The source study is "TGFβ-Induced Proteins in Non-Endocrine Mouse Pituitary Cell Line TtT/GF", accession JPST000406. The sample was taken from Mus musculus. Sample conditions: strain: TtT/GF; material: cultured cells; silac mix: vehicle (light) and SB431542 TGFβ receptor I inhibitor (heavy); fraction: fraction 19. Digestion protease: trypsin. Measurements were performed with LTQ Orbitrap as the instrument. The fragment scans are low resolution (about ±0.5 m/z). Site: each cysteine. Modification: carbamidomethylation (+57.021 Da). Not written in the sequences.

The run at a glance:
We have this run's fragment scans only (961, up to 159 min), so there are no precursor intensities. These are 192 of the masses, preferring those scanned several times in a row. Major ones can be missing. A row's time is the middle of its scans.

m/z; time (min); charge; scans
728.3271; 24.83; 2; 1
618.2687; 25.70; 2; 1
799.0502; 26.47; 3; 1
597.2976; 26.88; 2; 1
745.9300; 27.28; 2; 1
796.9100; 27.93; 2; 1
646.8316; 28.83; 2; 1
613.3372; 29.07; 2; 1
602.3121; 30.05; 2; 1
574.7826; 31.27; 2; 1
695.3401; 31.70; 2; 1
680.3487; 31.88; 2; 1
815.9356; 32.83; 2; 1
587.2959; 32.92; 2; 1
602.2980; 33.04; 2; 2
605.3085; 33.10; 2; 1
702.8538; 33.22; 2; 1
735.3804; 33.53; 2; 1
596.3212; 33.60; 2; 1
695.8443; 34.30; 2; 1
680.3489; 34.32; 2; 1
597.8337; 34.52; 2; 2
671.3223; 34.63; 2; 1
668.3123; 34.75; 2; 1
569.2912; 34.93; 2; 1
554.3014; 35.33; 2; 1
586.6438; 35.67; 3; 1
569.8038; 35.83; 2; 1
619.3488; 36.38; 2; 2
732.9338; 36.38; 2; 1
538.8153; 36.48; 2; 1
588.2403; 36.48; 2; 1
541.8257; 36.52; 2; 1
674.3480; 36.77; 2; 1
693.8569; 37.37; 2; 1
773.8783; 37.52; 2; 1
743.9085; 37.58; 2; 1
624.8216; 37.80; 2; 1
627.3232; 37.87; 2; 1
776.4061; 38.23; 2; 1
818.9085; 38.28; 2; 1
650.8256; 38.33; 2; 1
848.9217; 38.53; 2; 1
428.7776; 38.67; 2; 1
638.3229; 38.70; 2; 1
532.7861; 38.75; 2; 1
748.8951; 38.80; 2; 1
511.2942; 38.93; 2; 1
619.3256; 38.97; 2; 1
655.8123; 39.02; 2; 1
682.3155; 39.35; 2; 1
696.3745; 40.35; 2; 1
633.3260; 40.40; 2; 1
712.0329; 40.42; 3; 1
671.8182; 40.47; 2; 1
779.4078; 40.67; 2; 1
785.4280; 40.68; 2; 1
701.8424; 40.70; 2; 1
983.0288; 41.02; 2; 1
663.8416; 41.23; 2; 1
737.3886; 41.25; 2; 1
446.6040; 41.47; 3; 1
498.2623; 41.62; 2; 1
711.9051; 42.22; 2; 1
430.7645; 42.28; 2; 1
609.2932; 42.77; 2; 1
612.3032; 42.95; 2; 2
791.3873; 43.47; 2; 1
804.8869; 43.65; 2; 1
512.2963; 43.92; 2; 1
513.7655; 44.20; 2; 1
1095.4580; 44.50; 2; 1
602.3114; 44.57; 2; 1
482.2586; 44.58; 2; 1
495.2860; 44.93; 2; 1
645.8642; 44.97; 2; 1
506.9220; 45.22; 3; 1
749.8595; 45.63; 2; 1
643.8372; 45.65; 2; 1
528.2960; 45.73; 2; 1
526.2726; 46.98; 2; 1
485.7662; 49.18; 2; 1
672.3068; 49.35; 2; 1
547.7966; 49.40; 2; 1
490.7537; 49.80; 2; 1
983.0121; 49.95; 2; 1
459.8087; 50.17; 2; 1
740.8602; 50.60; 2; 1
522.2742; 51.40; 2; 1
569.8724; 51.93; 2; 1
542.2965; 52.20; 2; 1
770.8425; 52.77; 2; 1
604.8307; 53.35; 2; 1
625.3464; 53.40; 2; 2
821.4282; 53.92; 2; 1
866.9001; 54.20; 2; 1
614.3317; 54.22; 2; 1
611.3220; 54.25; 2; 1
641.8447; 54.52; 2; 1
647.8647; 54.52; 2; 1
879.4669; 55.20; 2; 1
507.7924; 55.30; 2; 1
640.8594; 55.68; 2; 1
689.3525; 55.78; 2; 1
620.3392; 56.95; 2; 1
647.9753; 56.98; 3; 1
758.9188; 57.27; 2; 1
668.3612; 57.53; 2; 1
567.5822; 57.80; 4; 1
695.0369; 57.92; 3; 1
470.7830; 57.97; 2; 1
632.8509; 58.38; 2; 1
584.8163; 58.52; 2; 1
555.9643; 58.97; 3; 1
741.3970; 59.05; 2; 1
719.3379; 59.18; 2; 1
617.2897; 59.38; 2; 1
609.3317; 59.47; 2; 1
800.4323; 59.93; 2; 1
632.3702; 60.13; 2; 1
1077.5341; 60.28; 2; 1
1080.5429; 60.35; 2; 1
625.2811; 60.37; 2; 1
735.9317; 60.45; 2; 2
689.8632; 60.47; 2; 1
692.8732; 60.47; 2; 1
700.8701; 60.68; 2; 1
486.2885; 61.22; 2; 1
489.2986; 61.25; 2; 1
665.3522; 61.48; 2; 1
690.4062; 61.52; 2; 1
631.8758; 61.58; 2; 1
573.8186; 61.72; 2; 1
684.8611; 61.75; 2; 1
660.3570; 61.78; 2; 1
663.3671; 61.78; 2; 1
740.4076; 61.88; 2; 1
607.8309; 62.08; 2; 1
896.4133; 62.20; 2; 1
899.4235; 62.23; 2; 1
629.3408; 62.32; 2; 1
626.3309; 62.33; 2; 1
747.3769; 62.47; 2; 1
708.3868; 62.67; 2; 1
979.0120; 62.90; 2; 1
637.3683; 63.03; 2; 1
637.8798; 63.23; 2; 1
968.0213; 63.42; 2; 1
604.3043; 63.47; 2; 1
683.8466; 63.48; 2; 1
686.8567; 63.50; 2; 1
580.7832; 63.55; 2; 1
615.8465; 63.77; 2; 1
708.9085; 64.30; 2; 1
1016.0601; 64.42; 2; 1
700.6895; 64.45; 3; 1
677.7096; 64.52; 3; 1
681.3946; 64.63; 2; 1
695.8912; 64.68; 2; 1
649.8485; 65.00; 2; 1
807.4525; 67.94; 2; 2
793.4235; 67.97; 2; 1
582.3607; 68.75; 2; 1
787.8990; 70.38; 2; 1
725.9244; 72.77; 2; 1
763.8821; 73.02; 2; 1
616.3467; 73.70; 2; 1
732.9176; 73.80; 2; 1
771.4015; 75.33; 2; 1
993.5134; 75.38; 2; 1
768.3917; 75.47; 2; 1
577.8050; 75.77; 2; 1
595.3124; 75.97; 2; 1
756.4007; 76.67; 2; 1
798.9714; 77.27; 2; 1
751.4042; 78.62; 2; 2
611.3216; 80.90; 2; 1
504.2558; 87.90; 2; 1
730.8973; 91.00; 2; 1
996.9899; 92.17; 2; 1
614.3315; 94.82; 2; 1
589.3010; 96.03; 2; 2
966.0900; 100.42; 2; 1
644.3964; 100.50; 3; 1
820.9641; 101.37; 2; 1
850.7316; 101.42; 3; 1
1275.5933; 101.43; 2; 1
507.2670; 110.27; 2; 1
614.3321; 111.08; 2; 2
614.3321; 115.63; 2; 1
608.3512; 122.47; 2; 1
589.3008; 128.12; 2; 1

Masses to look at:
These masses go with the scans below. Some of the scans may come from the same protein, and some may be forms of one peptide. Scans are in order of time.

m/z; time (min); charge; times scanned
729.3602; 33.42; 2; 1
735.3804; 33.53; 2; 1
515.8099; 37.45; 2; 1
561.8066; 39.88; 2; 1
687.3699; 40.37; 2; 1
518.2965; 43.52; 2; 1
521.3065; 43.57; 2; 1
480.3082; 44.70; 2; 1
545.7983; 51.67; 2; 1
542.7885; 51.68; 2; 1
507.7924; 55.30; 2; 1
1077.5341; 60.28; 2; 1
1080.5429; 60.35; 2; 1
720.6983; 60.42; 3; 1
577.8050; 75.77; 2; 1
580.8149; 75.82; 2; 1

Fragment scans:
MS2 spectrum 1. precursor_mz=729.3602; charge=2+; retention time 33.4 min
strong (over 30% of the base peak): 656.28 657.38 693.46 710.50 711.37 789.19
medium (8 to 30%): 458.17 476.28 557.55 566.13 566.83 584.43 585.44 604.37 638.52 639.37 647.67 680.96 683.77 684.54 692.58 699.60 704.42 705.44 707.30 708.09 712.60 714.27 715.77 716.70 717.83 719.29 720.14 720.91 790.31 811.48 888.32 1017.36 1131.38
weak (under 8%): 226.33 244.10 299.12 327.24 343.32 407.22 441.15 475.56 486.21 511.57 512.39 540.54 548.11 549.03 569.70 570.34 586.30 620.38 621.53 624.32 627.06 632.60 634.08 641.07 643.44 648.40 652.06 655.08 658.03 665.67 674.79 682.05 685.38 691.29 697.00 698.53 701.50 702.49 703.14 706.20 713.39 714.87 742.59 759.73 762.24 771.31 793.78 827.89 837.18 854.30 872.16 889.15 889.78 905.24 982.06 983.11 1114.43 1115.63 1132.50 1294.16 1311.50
Assigned peaks:
476.28  y4
604.37  y5
789.19  y7
888.32  y8
1017.36  y9
1131.38  y10
566.13  y10²⁺
441.15  b3
854.30  b7
1311.50  b11
656.28  b11²⁺
458.17  y4-H2O
714.27  y6-H2O
771.31  y7-H2O
1114.43  y10-NH3
652.06  b5-NH3
837.18  b7-NH3
299.12  a2
641.07  a5
720.14  precursor-H2O²⁺
790.31  y7 isotope
889.15  y8 isotope
1115.63  y10-NH3 isotope
1132.50  y10 isotope
Interpretation: YYNEVGQKPTMK - 99%

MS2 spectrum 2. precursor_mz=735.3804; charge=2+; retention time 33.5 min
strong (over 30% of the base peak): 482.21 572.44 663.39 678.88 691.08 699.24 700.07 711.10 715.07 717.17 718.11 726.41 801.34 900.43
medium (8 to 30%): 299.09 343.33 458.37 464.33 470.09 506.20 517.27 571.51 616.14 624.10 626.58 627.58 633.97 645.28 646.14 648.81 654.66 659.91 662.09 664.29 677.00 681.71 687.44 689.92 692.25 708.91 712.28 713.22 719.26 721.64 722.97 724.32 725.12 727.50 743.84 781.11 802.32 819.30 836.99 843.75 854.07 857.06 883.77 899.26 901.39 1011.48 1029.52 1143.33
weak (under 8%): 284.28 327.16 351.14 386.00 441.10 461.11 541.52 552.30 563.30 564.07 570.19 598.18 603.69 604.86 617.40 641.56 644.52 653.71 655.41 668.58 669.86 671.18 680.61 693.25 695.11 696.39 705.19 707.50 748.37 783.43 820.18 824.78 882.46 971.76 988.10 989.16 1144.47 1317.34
Relative to scan 1, the neutral mass is about 12.04 Da heavier. Shared peaks include scan 1's b3. Moved by the same mass: scan 1's y5 to 616.14, y7 to 801.34, y8 to 900.43, y9 to 1029.52, y10 to 1143.33.
Assigned peaks:
482.21  y4
616.14  y5
801.34  y7
900.43  y8
1029.52  y9
1143.33  y10
572.44  y10²⁺
653.71  y11²⁺
327.16  b2
441.10  b3
570.19  b4
1317.34  b11
783.43  y7-H2O
882.46  y8-H2O
1011.48  y9-H2O
552.30  b4-H2O
299.09  a2
726.41  precursor-H2O²⁺
802.32  y7 isotope
901.39  y8 isotope
1144.47  y10 isotope
Interpretation: YYNEVGQK(+6)PTMK(+6) - 99%

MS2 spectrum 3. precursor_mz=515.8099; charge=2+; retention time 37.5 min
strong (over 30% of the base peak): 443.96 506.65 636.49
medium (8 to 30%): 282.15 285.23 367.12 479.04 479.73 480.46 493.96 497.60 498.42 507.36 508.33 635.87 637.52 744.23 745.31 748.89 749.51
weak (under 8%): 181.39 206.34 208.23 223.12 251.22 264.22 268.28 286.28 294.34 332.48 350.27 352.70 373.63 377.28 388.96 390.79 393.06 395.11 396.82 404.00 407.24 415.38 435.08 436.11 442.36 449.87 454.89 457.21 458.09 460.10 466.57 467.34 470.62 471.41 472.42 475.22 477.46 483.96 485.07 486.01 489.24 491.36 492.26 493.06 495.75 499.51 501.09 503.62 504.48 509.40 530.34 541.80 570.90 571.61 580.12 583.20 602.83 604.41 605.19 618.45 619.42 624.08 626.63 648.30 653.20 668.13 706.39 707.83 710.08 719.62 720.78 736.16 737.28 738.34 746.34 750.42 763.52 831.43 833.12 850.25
Assigned peaks:
294.34  y2
407.24  y3
508.33  y4
636.49  y5
749.51  y6
443.96  y7²⁺
282.15  b3
491.36  y4-NH3
618.45  y5-H2O
619.42  y5-NH3
264.22  b3-H2O
377.28  b4-H2O
506.65  precursor-H2O²⁺
509.40  y4 isotope
637.52  y5 isotope
750.42  y6 isotope
Interpretation: SGHIQTLLR(+6) - 99%

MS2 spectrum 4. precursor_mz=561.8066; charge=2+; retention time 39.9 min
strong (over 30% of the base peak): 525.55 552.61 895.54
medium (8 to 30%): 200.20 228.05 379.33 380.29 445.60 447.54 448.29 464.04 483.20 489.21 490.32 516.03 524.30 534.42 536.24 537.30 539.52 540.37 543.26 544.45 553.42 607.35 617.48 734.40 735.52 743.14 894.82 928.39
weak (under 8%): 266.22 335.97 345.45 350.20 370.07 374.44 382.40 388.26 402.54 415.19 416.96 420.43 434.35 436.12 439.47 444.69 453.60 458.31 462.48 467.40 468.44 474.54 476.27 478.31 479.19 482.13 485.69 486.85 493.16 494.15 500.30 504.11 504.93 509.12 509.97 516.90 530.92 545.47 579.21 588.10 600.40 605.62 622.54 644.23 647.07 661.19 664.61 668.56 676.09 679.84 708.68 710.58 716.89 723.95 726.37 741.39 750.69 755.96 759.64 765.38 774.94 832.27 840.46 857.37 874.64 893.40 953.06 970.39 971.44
Assigned peaks:
266.22  y2
380.29  y3
607.35  y5
735.52  y6
895.54  y7
448.29  y7²⁺
228.05  b2
388.26  b3
516.03  b4
644.23  b5
743.14  b6
857.37  b7
970.39  b8
370.07  b3-H2O
726.37  b6-NH3
200.20  a2
552.61  precursor-H2O²⁺
971.44  b8 isotope
Interpretation: NICQQVNIK(+6) - 99%

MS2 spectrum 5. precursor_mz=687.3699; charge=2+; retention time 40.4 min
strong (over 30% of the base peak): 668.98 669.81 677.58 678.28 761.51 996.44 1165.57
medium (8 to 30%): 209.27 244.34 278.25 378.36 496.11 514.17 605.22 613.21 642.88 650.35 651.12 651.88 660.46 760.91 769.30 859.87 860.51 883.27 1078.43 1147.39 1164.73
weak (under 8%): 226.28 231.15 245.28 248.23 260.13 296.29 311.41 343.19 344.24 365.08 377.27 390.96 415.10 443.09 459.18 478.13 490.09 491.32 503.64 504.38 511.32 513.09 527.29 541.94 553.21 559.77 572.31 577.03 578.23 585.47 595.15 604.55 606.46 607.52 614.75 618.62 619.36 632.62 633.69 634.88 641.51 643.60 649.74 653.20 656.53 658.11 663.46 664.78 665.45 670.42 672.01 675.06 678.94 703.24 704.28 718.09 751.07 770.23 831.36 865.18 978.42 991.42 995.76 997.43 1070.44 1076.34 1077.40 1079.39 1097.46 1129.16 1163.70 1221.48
Assigned peaks:
378.36  y3
491.32  y4
605.22  y5
761.51  y7
860.51  y8
991.42  y9
1078.43  y10
1165.57  y11
209.27  b2
514.17  b5
613.21  b6
670.42  b7
769.30  b8
883.27  b9
996.44  b10
1221.48  b12
642.88  y12-H2O²⁺
278.25  b3-H2O
496.11  b5-H2O
595.15  b6-H2O
978.42  b10-H2O
678.28  precursor-H2O²⁺
770.23  b8 isotope
997.43  b10 isotope
1079.39  y10 isotope
Interpretation: AHSSMVGVNLPQK(+6) - 99%

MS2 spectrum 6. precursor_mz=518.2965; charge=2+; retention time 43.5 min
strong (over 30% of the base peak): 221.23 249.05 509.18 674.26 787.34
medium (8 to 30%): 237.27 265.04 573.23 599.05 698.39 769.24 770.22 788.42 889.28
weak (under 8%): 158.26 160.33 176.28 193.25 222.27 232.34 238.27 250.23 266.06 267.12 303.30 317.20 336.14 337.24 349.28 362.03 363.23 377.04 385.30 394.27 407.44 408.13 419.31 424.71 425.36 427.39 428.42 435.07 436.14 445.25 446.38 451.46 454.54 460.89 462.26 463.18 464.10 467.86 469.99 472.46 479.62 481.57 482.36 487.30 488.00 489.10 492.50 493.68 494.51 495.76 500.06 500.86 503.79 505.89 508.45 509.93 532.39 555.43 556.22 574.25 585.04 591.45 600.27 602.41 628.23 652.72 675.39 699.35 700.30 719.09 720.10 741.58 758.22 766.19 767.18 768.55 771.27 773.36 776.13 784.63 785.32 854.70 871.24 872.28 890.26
Assigned peaks:
317.20  y3
573.23  y5
674.26  y6
787.34  y7
249.05  b2
362.03  b3
463.18  b4
889.28  b8
769.24  y7-H2O
871.24  b8-H2O
872.28  b8-NH3
221.23  a2
509.18  precursor-H2O²⁺
363.23  b3 isotope
464.10  b4 isotope
675.39  y6 isotope
788.42  y7 isotope
890.26  b8 isotope
Interpretation: TFITQQGIK - 99%

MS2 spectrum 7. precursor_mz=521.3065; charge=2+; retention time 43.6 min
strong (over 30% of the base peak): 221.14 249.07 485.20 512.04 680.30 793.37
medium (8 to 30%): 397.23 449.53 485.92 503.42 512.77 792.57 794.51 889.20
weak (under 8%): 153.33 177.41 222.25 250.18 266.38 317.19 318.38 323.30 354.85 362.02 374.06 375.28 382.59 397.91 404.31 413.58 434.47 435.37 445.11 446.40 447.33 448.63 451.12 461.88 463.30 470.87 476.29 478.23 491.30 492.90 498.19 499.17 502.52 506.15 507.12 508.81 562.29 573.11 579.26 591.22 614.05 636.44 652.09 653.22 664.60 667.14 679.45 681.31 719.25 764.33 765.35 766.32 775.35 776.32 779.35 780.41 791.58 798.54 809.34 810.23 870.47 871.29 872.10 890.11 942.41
Against scan 6, the neutral mass is about 6.02 Da heavier. Shared peaks include scan 6's b2, b3, b4 and b8. Moved by the same mass: scan 6's y3 to 323.30, y5 to 579.26, y6 to 680.30, y7 to 793.37.
Assigned peaks:
323.30  y3
451.12  y4
579.26  y5
680.30  y6
793.37  y7
397.23  y7²⁺
470.87  y8²⁺
249.07  b2
362.02  b3
463.30  b4
591.22  b5
719.25  b6
889.20  b8
562.29  y5-NH3
775.35  y7-H2O
871.29  b8-H2O
221.14  a2
512.04  precursor-H2O²⁺
681.31  y6 isotope
794.51  y7 isotope
872.10  b8-H2O isotope
890.11  b8 isotope
Interpretation: TFITQQGIK(+6) - 99%

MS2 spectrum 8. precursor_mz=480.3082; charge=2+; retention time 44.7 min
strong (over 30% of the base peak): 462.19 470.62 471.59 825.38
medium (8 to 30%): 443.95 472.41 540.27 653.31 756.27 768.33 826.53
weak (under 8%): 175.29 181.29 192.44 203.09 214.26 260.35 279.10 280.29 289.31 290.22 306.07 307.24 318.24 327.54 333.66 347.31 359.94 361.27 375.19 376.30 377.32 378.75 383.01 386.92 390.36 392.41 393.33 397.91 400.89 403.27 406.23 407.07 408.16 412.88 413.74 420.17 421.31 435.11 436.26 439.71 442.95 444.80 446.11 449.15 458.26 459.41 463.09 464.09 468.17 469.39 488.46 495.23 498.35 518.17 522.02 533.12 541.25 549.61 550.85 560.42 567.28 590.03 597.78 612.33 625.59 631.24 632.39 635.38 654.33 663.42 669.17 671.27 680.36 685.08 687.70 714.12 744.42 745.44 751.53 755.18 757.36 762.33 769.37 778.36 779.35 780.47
Assigned peaks:
393.33  y3
540.27  y4
653.31  y5
768.33  y6
825.38  y7
420.17  b4
680.36  b6
779.35  b7
375.19  y3-H2O
471.59  precursor-H2O²⁺
376.30  y3-H2O isotope
541.25  y4 isotope
654.33  y5 isotope
769.37  y6 isotope
780.47  b7 isotope
826.53  y7 isotope
Interpretation: K(+6)GDIFLVR(+6) - 99%

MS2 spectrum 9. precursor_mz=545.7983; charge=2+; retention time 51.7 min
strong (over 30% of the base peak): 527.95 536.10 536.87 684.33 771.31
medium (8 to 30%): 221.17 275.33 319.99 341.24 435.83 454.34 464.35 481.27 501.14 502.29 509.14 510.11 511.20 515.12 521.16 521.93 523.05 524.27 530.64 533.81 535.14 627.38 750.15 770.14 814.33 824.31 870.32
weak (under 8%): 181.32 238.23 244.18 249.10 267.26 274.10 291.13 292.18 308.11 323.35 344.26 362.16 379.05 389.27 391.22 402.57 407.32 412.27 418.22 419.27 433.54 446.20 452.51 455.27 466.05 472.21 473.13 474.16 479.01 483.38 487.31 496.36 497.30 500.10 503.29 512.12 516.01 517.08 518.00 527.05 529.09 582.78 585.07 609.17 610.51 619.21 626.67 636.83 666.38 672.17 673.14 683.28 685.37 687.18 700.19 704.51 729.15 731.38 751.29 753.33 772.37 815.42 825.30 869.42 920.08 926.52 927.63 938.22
Assigned peaks:
684.33  y6
771.31  y7
870.32  y8
435.83  y8²⁺
221.17  b2
319.99  b3
407.32  b4
666.38  y6-H2O
389.27  b4-H2O
464.35  y4 or b5
627.38  y5 or b6
536.87  precursor-H2O²⁺
685.37  y6 isotope
772.37  y7 isotope
Interpretation: YGVSGYPTLK(+6) - 99%

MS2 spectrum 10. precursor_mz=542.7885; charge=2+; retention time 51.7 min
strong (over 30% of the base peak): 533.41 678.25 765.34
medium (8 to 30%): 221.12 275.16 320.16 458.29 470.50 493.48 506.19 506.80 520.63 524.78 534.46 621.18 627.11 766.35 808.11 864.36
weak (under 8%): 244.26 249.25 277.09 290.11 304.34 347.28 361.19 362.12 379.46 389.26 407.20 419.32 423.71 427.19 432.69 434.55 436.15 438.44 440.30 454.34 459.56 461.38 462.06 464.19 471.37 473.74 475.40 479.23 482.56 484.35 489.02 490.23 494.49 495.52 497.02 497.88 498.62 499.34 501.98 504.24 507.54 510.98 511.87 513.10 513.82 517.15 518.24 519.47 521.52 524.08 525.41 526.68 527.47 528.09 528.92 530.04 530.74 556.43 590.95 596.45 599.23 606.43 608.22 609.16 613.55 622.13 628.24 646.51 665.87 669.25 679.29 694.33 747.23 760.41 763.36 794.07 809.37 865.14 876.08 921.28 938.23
Relative to scan 9, this peptide measures about 6.02 Da lighter. Shared peaks include that scan's b2, b3 and b4. Moved by the same mass: that scan's y6 to 678.25, y7 to 765.34, y8 to 864.36.
Assigned peaks:
458.29  y4
621.18  y5
678.25  y6
765.34  y7
864.36  y8
221.12  b2
320.16  b3
407.20  b4
464.19  b5
627.11  b6
938.23  b9
747.23  y7-H2O
609.16  b6-H2O
533.41  precursor-H2O²⁺
622.13  y5 isotope
628.24  b6 isotope
679.29  y6 isotope
766.35  y7 isotope
Interpretation: YGVSGYPTLK - 99%

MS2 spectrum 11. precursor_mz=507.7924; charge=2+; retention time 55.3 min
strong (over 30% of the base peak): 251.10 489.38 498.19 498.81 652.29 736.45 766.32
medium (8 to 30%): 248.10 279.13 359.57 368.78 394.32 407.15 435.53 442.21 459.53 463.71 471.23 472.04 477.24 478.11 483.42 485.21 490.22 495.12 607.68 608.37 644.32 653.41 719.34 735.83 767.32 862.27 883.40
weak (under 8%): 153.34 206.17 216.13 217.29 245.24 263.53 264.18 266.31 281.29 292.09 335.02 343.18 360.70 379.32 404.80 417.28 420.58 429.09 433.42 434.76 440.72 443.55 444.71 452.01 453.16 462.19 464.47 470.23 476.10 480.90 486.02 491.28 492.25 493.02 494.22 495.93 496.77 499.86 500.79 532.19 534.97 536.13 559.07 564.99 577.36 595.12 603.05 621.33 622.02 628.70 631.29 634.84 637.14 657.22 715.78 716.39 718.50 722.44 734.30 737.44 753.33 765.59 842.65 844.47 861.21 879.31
Assigned peaks:
281.29  y2
394.32  y3
608.37  y5
736.45  y6
368.78  y6²⁺
883.40  y7
442.21  y7²⁺
279.13  b2
407.15  b3
621.33  b5
734.30  b6
264.18  y2-NH3
718.50  y6-H2O
716.39  b6-H2O
844.47  b7-H2O
251.10  a2
498.81  precursor-H2O²⁺
737.44  y6 isotope
Interpretation: MFQTLIQK(+6) - 99%

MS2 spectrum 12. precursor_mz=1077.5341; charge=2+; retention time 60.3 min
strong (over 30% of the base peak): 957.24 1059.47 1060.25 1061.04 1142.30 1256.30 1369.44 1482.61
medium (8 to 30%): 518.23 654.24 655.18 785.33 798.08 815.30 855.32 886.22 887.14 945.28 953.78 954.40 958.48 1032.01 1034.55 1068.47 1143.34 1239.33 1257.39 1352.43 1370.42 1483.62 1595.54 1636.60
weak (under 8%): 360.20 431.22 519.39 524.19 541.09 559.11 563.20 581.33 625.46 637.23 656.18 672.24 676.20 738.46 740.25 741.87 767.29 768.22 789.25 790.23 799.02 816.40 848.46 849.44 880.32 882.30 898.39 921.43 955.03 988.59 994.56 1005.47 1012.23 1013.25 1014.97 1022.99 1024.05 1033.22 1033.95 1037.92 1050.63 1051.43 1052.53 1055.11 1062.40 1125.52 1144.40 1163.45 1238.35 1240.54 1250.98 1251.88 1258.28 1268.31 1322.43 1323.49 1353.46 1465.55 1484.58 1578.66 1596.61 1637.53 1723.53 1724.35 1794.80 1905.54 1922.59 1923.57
Assigned peaks:
518.23  y5
655.18  y6
815.30  y7
886.22  y8
957.24  y9
1142.30  y11
1256.30  y12
1369.44  y13
1482.61  y14
741.87  y14²⁺
1595.54  y15
855.32  y16²⁺
953.78  y18²⁺
559.11  b5
672.24  b6
785.33  b7
898.39  b8
1012.23  b9
1636.60  b15
1723.53  b16
1794.80  b17
637.23  y6-H2O
1238.35  y12-H2O
1239.33  y12-NH3
1352.43  y13-NH3
1465.55  y14-NH3
1578.66  y15-NH3
541.09  b5-H2O
654.24  b6-H2O
767.29  b7-H2O
880.32  b8-H2O
1051.43  b10-H2O
1322.43  b13-NH3
798.08  y7-NH3 or y15²⁺
945.28  y18-H2O²⁺ or y18-NH3²⁺
1068.47  precursor-H2O²⁺
519.39  y5 isotope
656.18  y6 isotope
816.40  y7 isotope
887.14  y8 isotope
1013.25  b9 isotope
1052.53  b10-H2O isotope
1143.34  y11 isotope
1257.39  y12 isotope
1323.49  b13-NH3 isotope
1353.46  y13-NH3 isotope
1370.42  y13 isotope
1483.62  y14 isotope
1596.61  y15 isotope
1637.53  b15 isotope
1724.35  b16 isotope
Interpretation: CSPTLLLLNGQAACHSAQGR - 99%

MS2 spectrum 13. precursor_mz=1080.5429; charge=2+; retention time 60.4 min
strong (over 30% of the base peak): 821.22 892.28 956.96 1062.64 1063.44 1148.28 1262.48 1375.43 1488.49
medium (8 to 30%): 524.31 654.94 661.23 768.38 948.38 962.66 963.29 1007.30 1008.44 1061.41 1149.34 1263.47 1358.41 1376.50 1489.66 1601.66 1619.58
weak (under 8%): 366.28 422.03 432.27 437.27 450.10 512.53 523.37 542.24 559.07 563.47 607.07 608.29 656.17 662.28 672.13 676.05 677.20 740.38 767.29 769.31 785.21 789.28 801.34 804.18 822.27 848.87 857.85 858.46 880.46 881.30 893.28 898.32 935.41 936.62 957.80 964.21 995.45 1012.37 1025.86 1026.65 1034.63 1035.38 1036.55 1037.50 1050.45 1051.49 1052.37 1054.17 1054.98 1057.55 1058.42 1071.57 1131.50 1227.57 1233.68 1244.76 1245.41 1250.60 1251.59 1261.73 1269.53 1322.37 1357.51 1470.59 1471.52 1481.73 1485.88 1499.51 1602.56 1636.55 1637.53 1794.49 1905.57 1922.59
Compared with scan 12, the neutral mass is about 6.02 Da heavier. The peaks in common include scan 12's b5, b6, b7, b8, b9 and b15. Moved by the same mass: that scan's y5 to 524.31, y6 to 661.23, y7 to 821.22, y8 to 892.28, y9 to 963.29.
Assigned peaks:
524.31  y5
661.23  y6
821.22  y7
892.28  y8
963.29  y9
1148.28  y11
1262.48  y12
1375.43  y13
1488.49  y14
1601.66  y15
801.34  y15²⁺
857.85  y16²⁺
956.96  y18²⁺
559.07  b5
672.13  b6
785.21  b7
898.32  b8
1012.37  b9
1499.51  b14
1636.55  b15
804.18  y7-NH3
1245.41  y12-NH3
1357.51  y13-H2O
1358.41  y13-NH3
1470.59  y14-H2O
767.29  b7-H2O
880.46  b8-H2O
995.45  b9-NH3
1250.60  b12-H2O
1619.58  b15-NH3
948.38  y18-H2O²⁺ or y18-NH3²⁺
662.28  y6 isotope
822.27  y7 isotope
893.28  y8 isotope
964.21  y9 isotope
1149.34  y11 isotope
1263.47  y12 isotope
1376.50  y13 isotope
1489.66  y14 isotope
1602.56  y15 isotope
1637.53  b15 isotope
Interpretation: CSPTLLLLNGQAACHSAQGR(+6) - 99%

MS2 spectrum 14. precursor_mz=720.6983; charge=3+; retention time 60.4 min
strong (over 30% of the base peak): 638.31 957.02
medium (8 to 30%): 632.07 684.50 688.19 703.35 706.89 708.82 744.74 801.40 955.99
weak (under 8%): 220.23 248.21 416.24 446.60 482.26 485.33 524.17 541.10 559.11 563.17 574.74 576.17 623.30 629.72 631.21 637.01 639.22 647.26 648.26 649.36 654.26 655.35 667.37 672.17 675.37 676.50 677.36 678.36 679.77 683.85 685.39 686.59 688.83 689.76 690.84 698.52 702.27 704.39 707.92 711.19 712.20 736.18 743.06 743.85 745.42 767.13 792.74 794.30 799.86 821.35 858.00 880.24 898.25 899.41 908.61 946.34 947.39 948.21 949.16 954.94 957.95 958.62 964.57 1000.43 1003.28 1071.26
Same neutral mass as scan 13, at another charge and at about the same time. The peaks in common include scan 13's b6, y15²⁺, y16²⁺ and y18²⁺.
Assigned peaks:
574.74  y11²⁺
632.07  y12²⁺
688.19  y13²⁺
744.74  y14²⁺
801.40  y15²⁺
858.00  y16²⁺
908.61  y17²⁺
957.02  y18²⁺
638.31  y18³⁺
248.21  b2
672.17  b6
Interpretation: CSPTLLLLNGQAACHSAQGR(+6) - 99%

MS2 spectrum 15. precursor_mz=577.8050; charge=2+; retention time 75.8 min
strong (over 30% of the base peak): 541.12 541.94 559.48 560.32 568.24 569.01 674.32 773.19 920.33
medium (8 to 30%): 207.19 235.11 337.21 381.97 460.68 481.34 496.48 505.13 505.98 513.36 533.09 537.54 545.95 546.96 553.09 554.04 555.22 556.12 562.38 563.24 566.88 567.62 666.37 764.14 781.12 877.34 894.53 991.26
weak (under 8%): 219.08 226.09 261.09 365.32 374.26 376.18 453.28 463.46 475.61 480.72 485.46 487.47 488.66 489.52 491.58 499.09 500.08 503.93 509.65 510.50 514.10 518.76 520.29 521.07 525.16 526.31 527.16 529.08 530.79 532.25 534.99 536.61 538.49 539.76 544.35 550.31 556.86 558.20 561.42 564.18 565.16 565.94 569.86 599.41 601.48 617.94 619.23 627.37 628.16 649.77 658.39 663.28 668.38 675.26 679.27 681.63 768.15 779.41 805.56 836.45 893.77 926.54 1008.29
Assigned peaks:
261.09  y2
374.26  y3
674.32  y5
773.19  y6
920.33  y7
460.68  y7²⁺
496.48  y8²⁺
235.11  b2
381.97  b3
481.34  b4
781.12  b6
894.53  b7
1008.29  b8
764.14  b6-NH3
877.34  b7-NH3
207.19  a2
991.26  y8 or b8-NH3
569.01  precursor-H2O²⁺
675.26  y5 isotope
Interpretation: YAFVNWINK - 99%

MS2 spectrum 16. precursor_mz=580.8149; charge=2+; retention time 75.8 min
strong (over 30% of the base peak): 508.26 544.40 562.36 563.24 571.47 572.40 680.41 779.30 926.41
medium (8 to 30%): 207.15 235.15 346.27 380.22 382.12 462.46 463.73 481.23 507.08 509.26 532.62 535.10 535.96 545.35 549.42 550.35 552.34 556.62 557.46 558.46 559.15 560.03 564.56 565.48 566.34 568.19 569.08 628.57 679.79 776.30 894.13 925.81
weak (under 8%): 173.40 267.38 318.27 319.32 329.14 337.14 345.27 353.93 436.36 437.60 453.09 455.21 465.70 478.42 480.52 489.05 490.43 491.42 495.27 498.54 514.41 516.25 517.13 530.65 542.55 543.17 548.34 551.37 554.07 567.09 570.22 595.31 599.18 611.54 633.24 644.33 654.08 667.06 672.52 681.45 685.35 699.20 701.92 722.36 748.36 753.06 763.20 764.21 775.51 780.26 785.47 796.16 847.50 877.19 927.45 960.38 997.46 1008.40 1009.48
Compared with scan 15, the neutral mass is about 6.02 Da heavier. The peaks in common include scan 15's b2, b3, b4 and b8. Shifted by that mass, divided by the ion's charge: that scan's y3 to 380.22, y5 to 680.41, y6 to 779.30, y7 to 926.41, y7²⁺ to 463.73.
Assigned peaks:
380.22  y3
566.34  y4
680.41  y5
779.30  y6
926.41  y7
463.73  y7²⁺
235.15  b2
382.12  b3
481.23  b4
595.31  b5
1008.40  b8
548.34  y4-H2O
207.15  a2
571.47  precursor-H2O²⁺
681.45  y5 isotope
780.26  y6 isotope
927.45  y7 isotope
1009.48  b8 isotope
Interpretation: YAFVNWINK(+6) - 99%

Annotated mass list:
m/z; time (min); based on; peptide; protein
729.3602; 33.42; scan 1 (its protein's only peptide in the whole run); YYNEVGQKPTMK; Fech (rests on one peptide)
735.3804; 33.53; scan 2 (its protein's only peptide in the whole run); YYNEVGQK(+6)PTMK(+6); Fech (rests on one peptide)
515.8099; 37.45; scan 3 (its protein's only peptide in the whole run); SGHIQTLLR(+6); Tmed5 (rests on one peptide)
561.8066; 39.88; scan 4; NICQQVNIK(+6); Eif3a
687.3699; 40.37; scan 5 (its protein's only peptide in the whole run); AHSSMVGVNLPQK(+6); Pgk1 (rests on one peptide)
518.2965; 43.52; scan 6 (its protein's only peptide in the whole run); TFITQQGIK; Ap2m1 (rests on one peptide)
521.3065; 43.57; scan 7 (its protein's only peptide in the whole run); TFITQQGIK(+6); Ap2m1 (rests on one peptide)
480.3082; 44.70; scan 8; K(+6)GDIFLVR(+6); Vcp
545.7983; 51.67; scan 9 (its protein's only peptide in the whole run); YGVSGYPTLK(+6); Pdia3 (rests on one peptide)
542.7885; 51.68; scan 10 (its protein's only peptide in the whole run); YGVSGYPTLK; Pdia3 (rests on one peptide)
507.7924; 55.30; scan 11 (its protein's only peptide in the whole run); MFQTLIQK(+6); Atp5mj (rests on one peptide)
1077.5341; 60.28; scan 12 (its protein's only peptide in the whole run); CSPTLLLLNGQAACHSAQGR; Cope (rests on one peptide)
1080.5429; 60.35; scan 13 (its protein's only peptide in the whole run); CSPTLLLLNGQAACHSAQGR(+6); Cope (rests on one peptide)
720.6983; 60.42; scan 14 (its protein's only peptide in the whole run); CSPTLLLLNGQAACHSAQGR(+6); Cope (rests on one peptide)
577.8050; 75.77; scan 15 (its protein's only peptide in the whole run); YAFVNWINK; Pls3 (or a close relative) (rests on one peptide)
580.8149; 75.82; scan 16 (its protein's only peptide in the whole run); YAFVNWINK(+6); Pls3 (or a close relative) (rests on one peptide)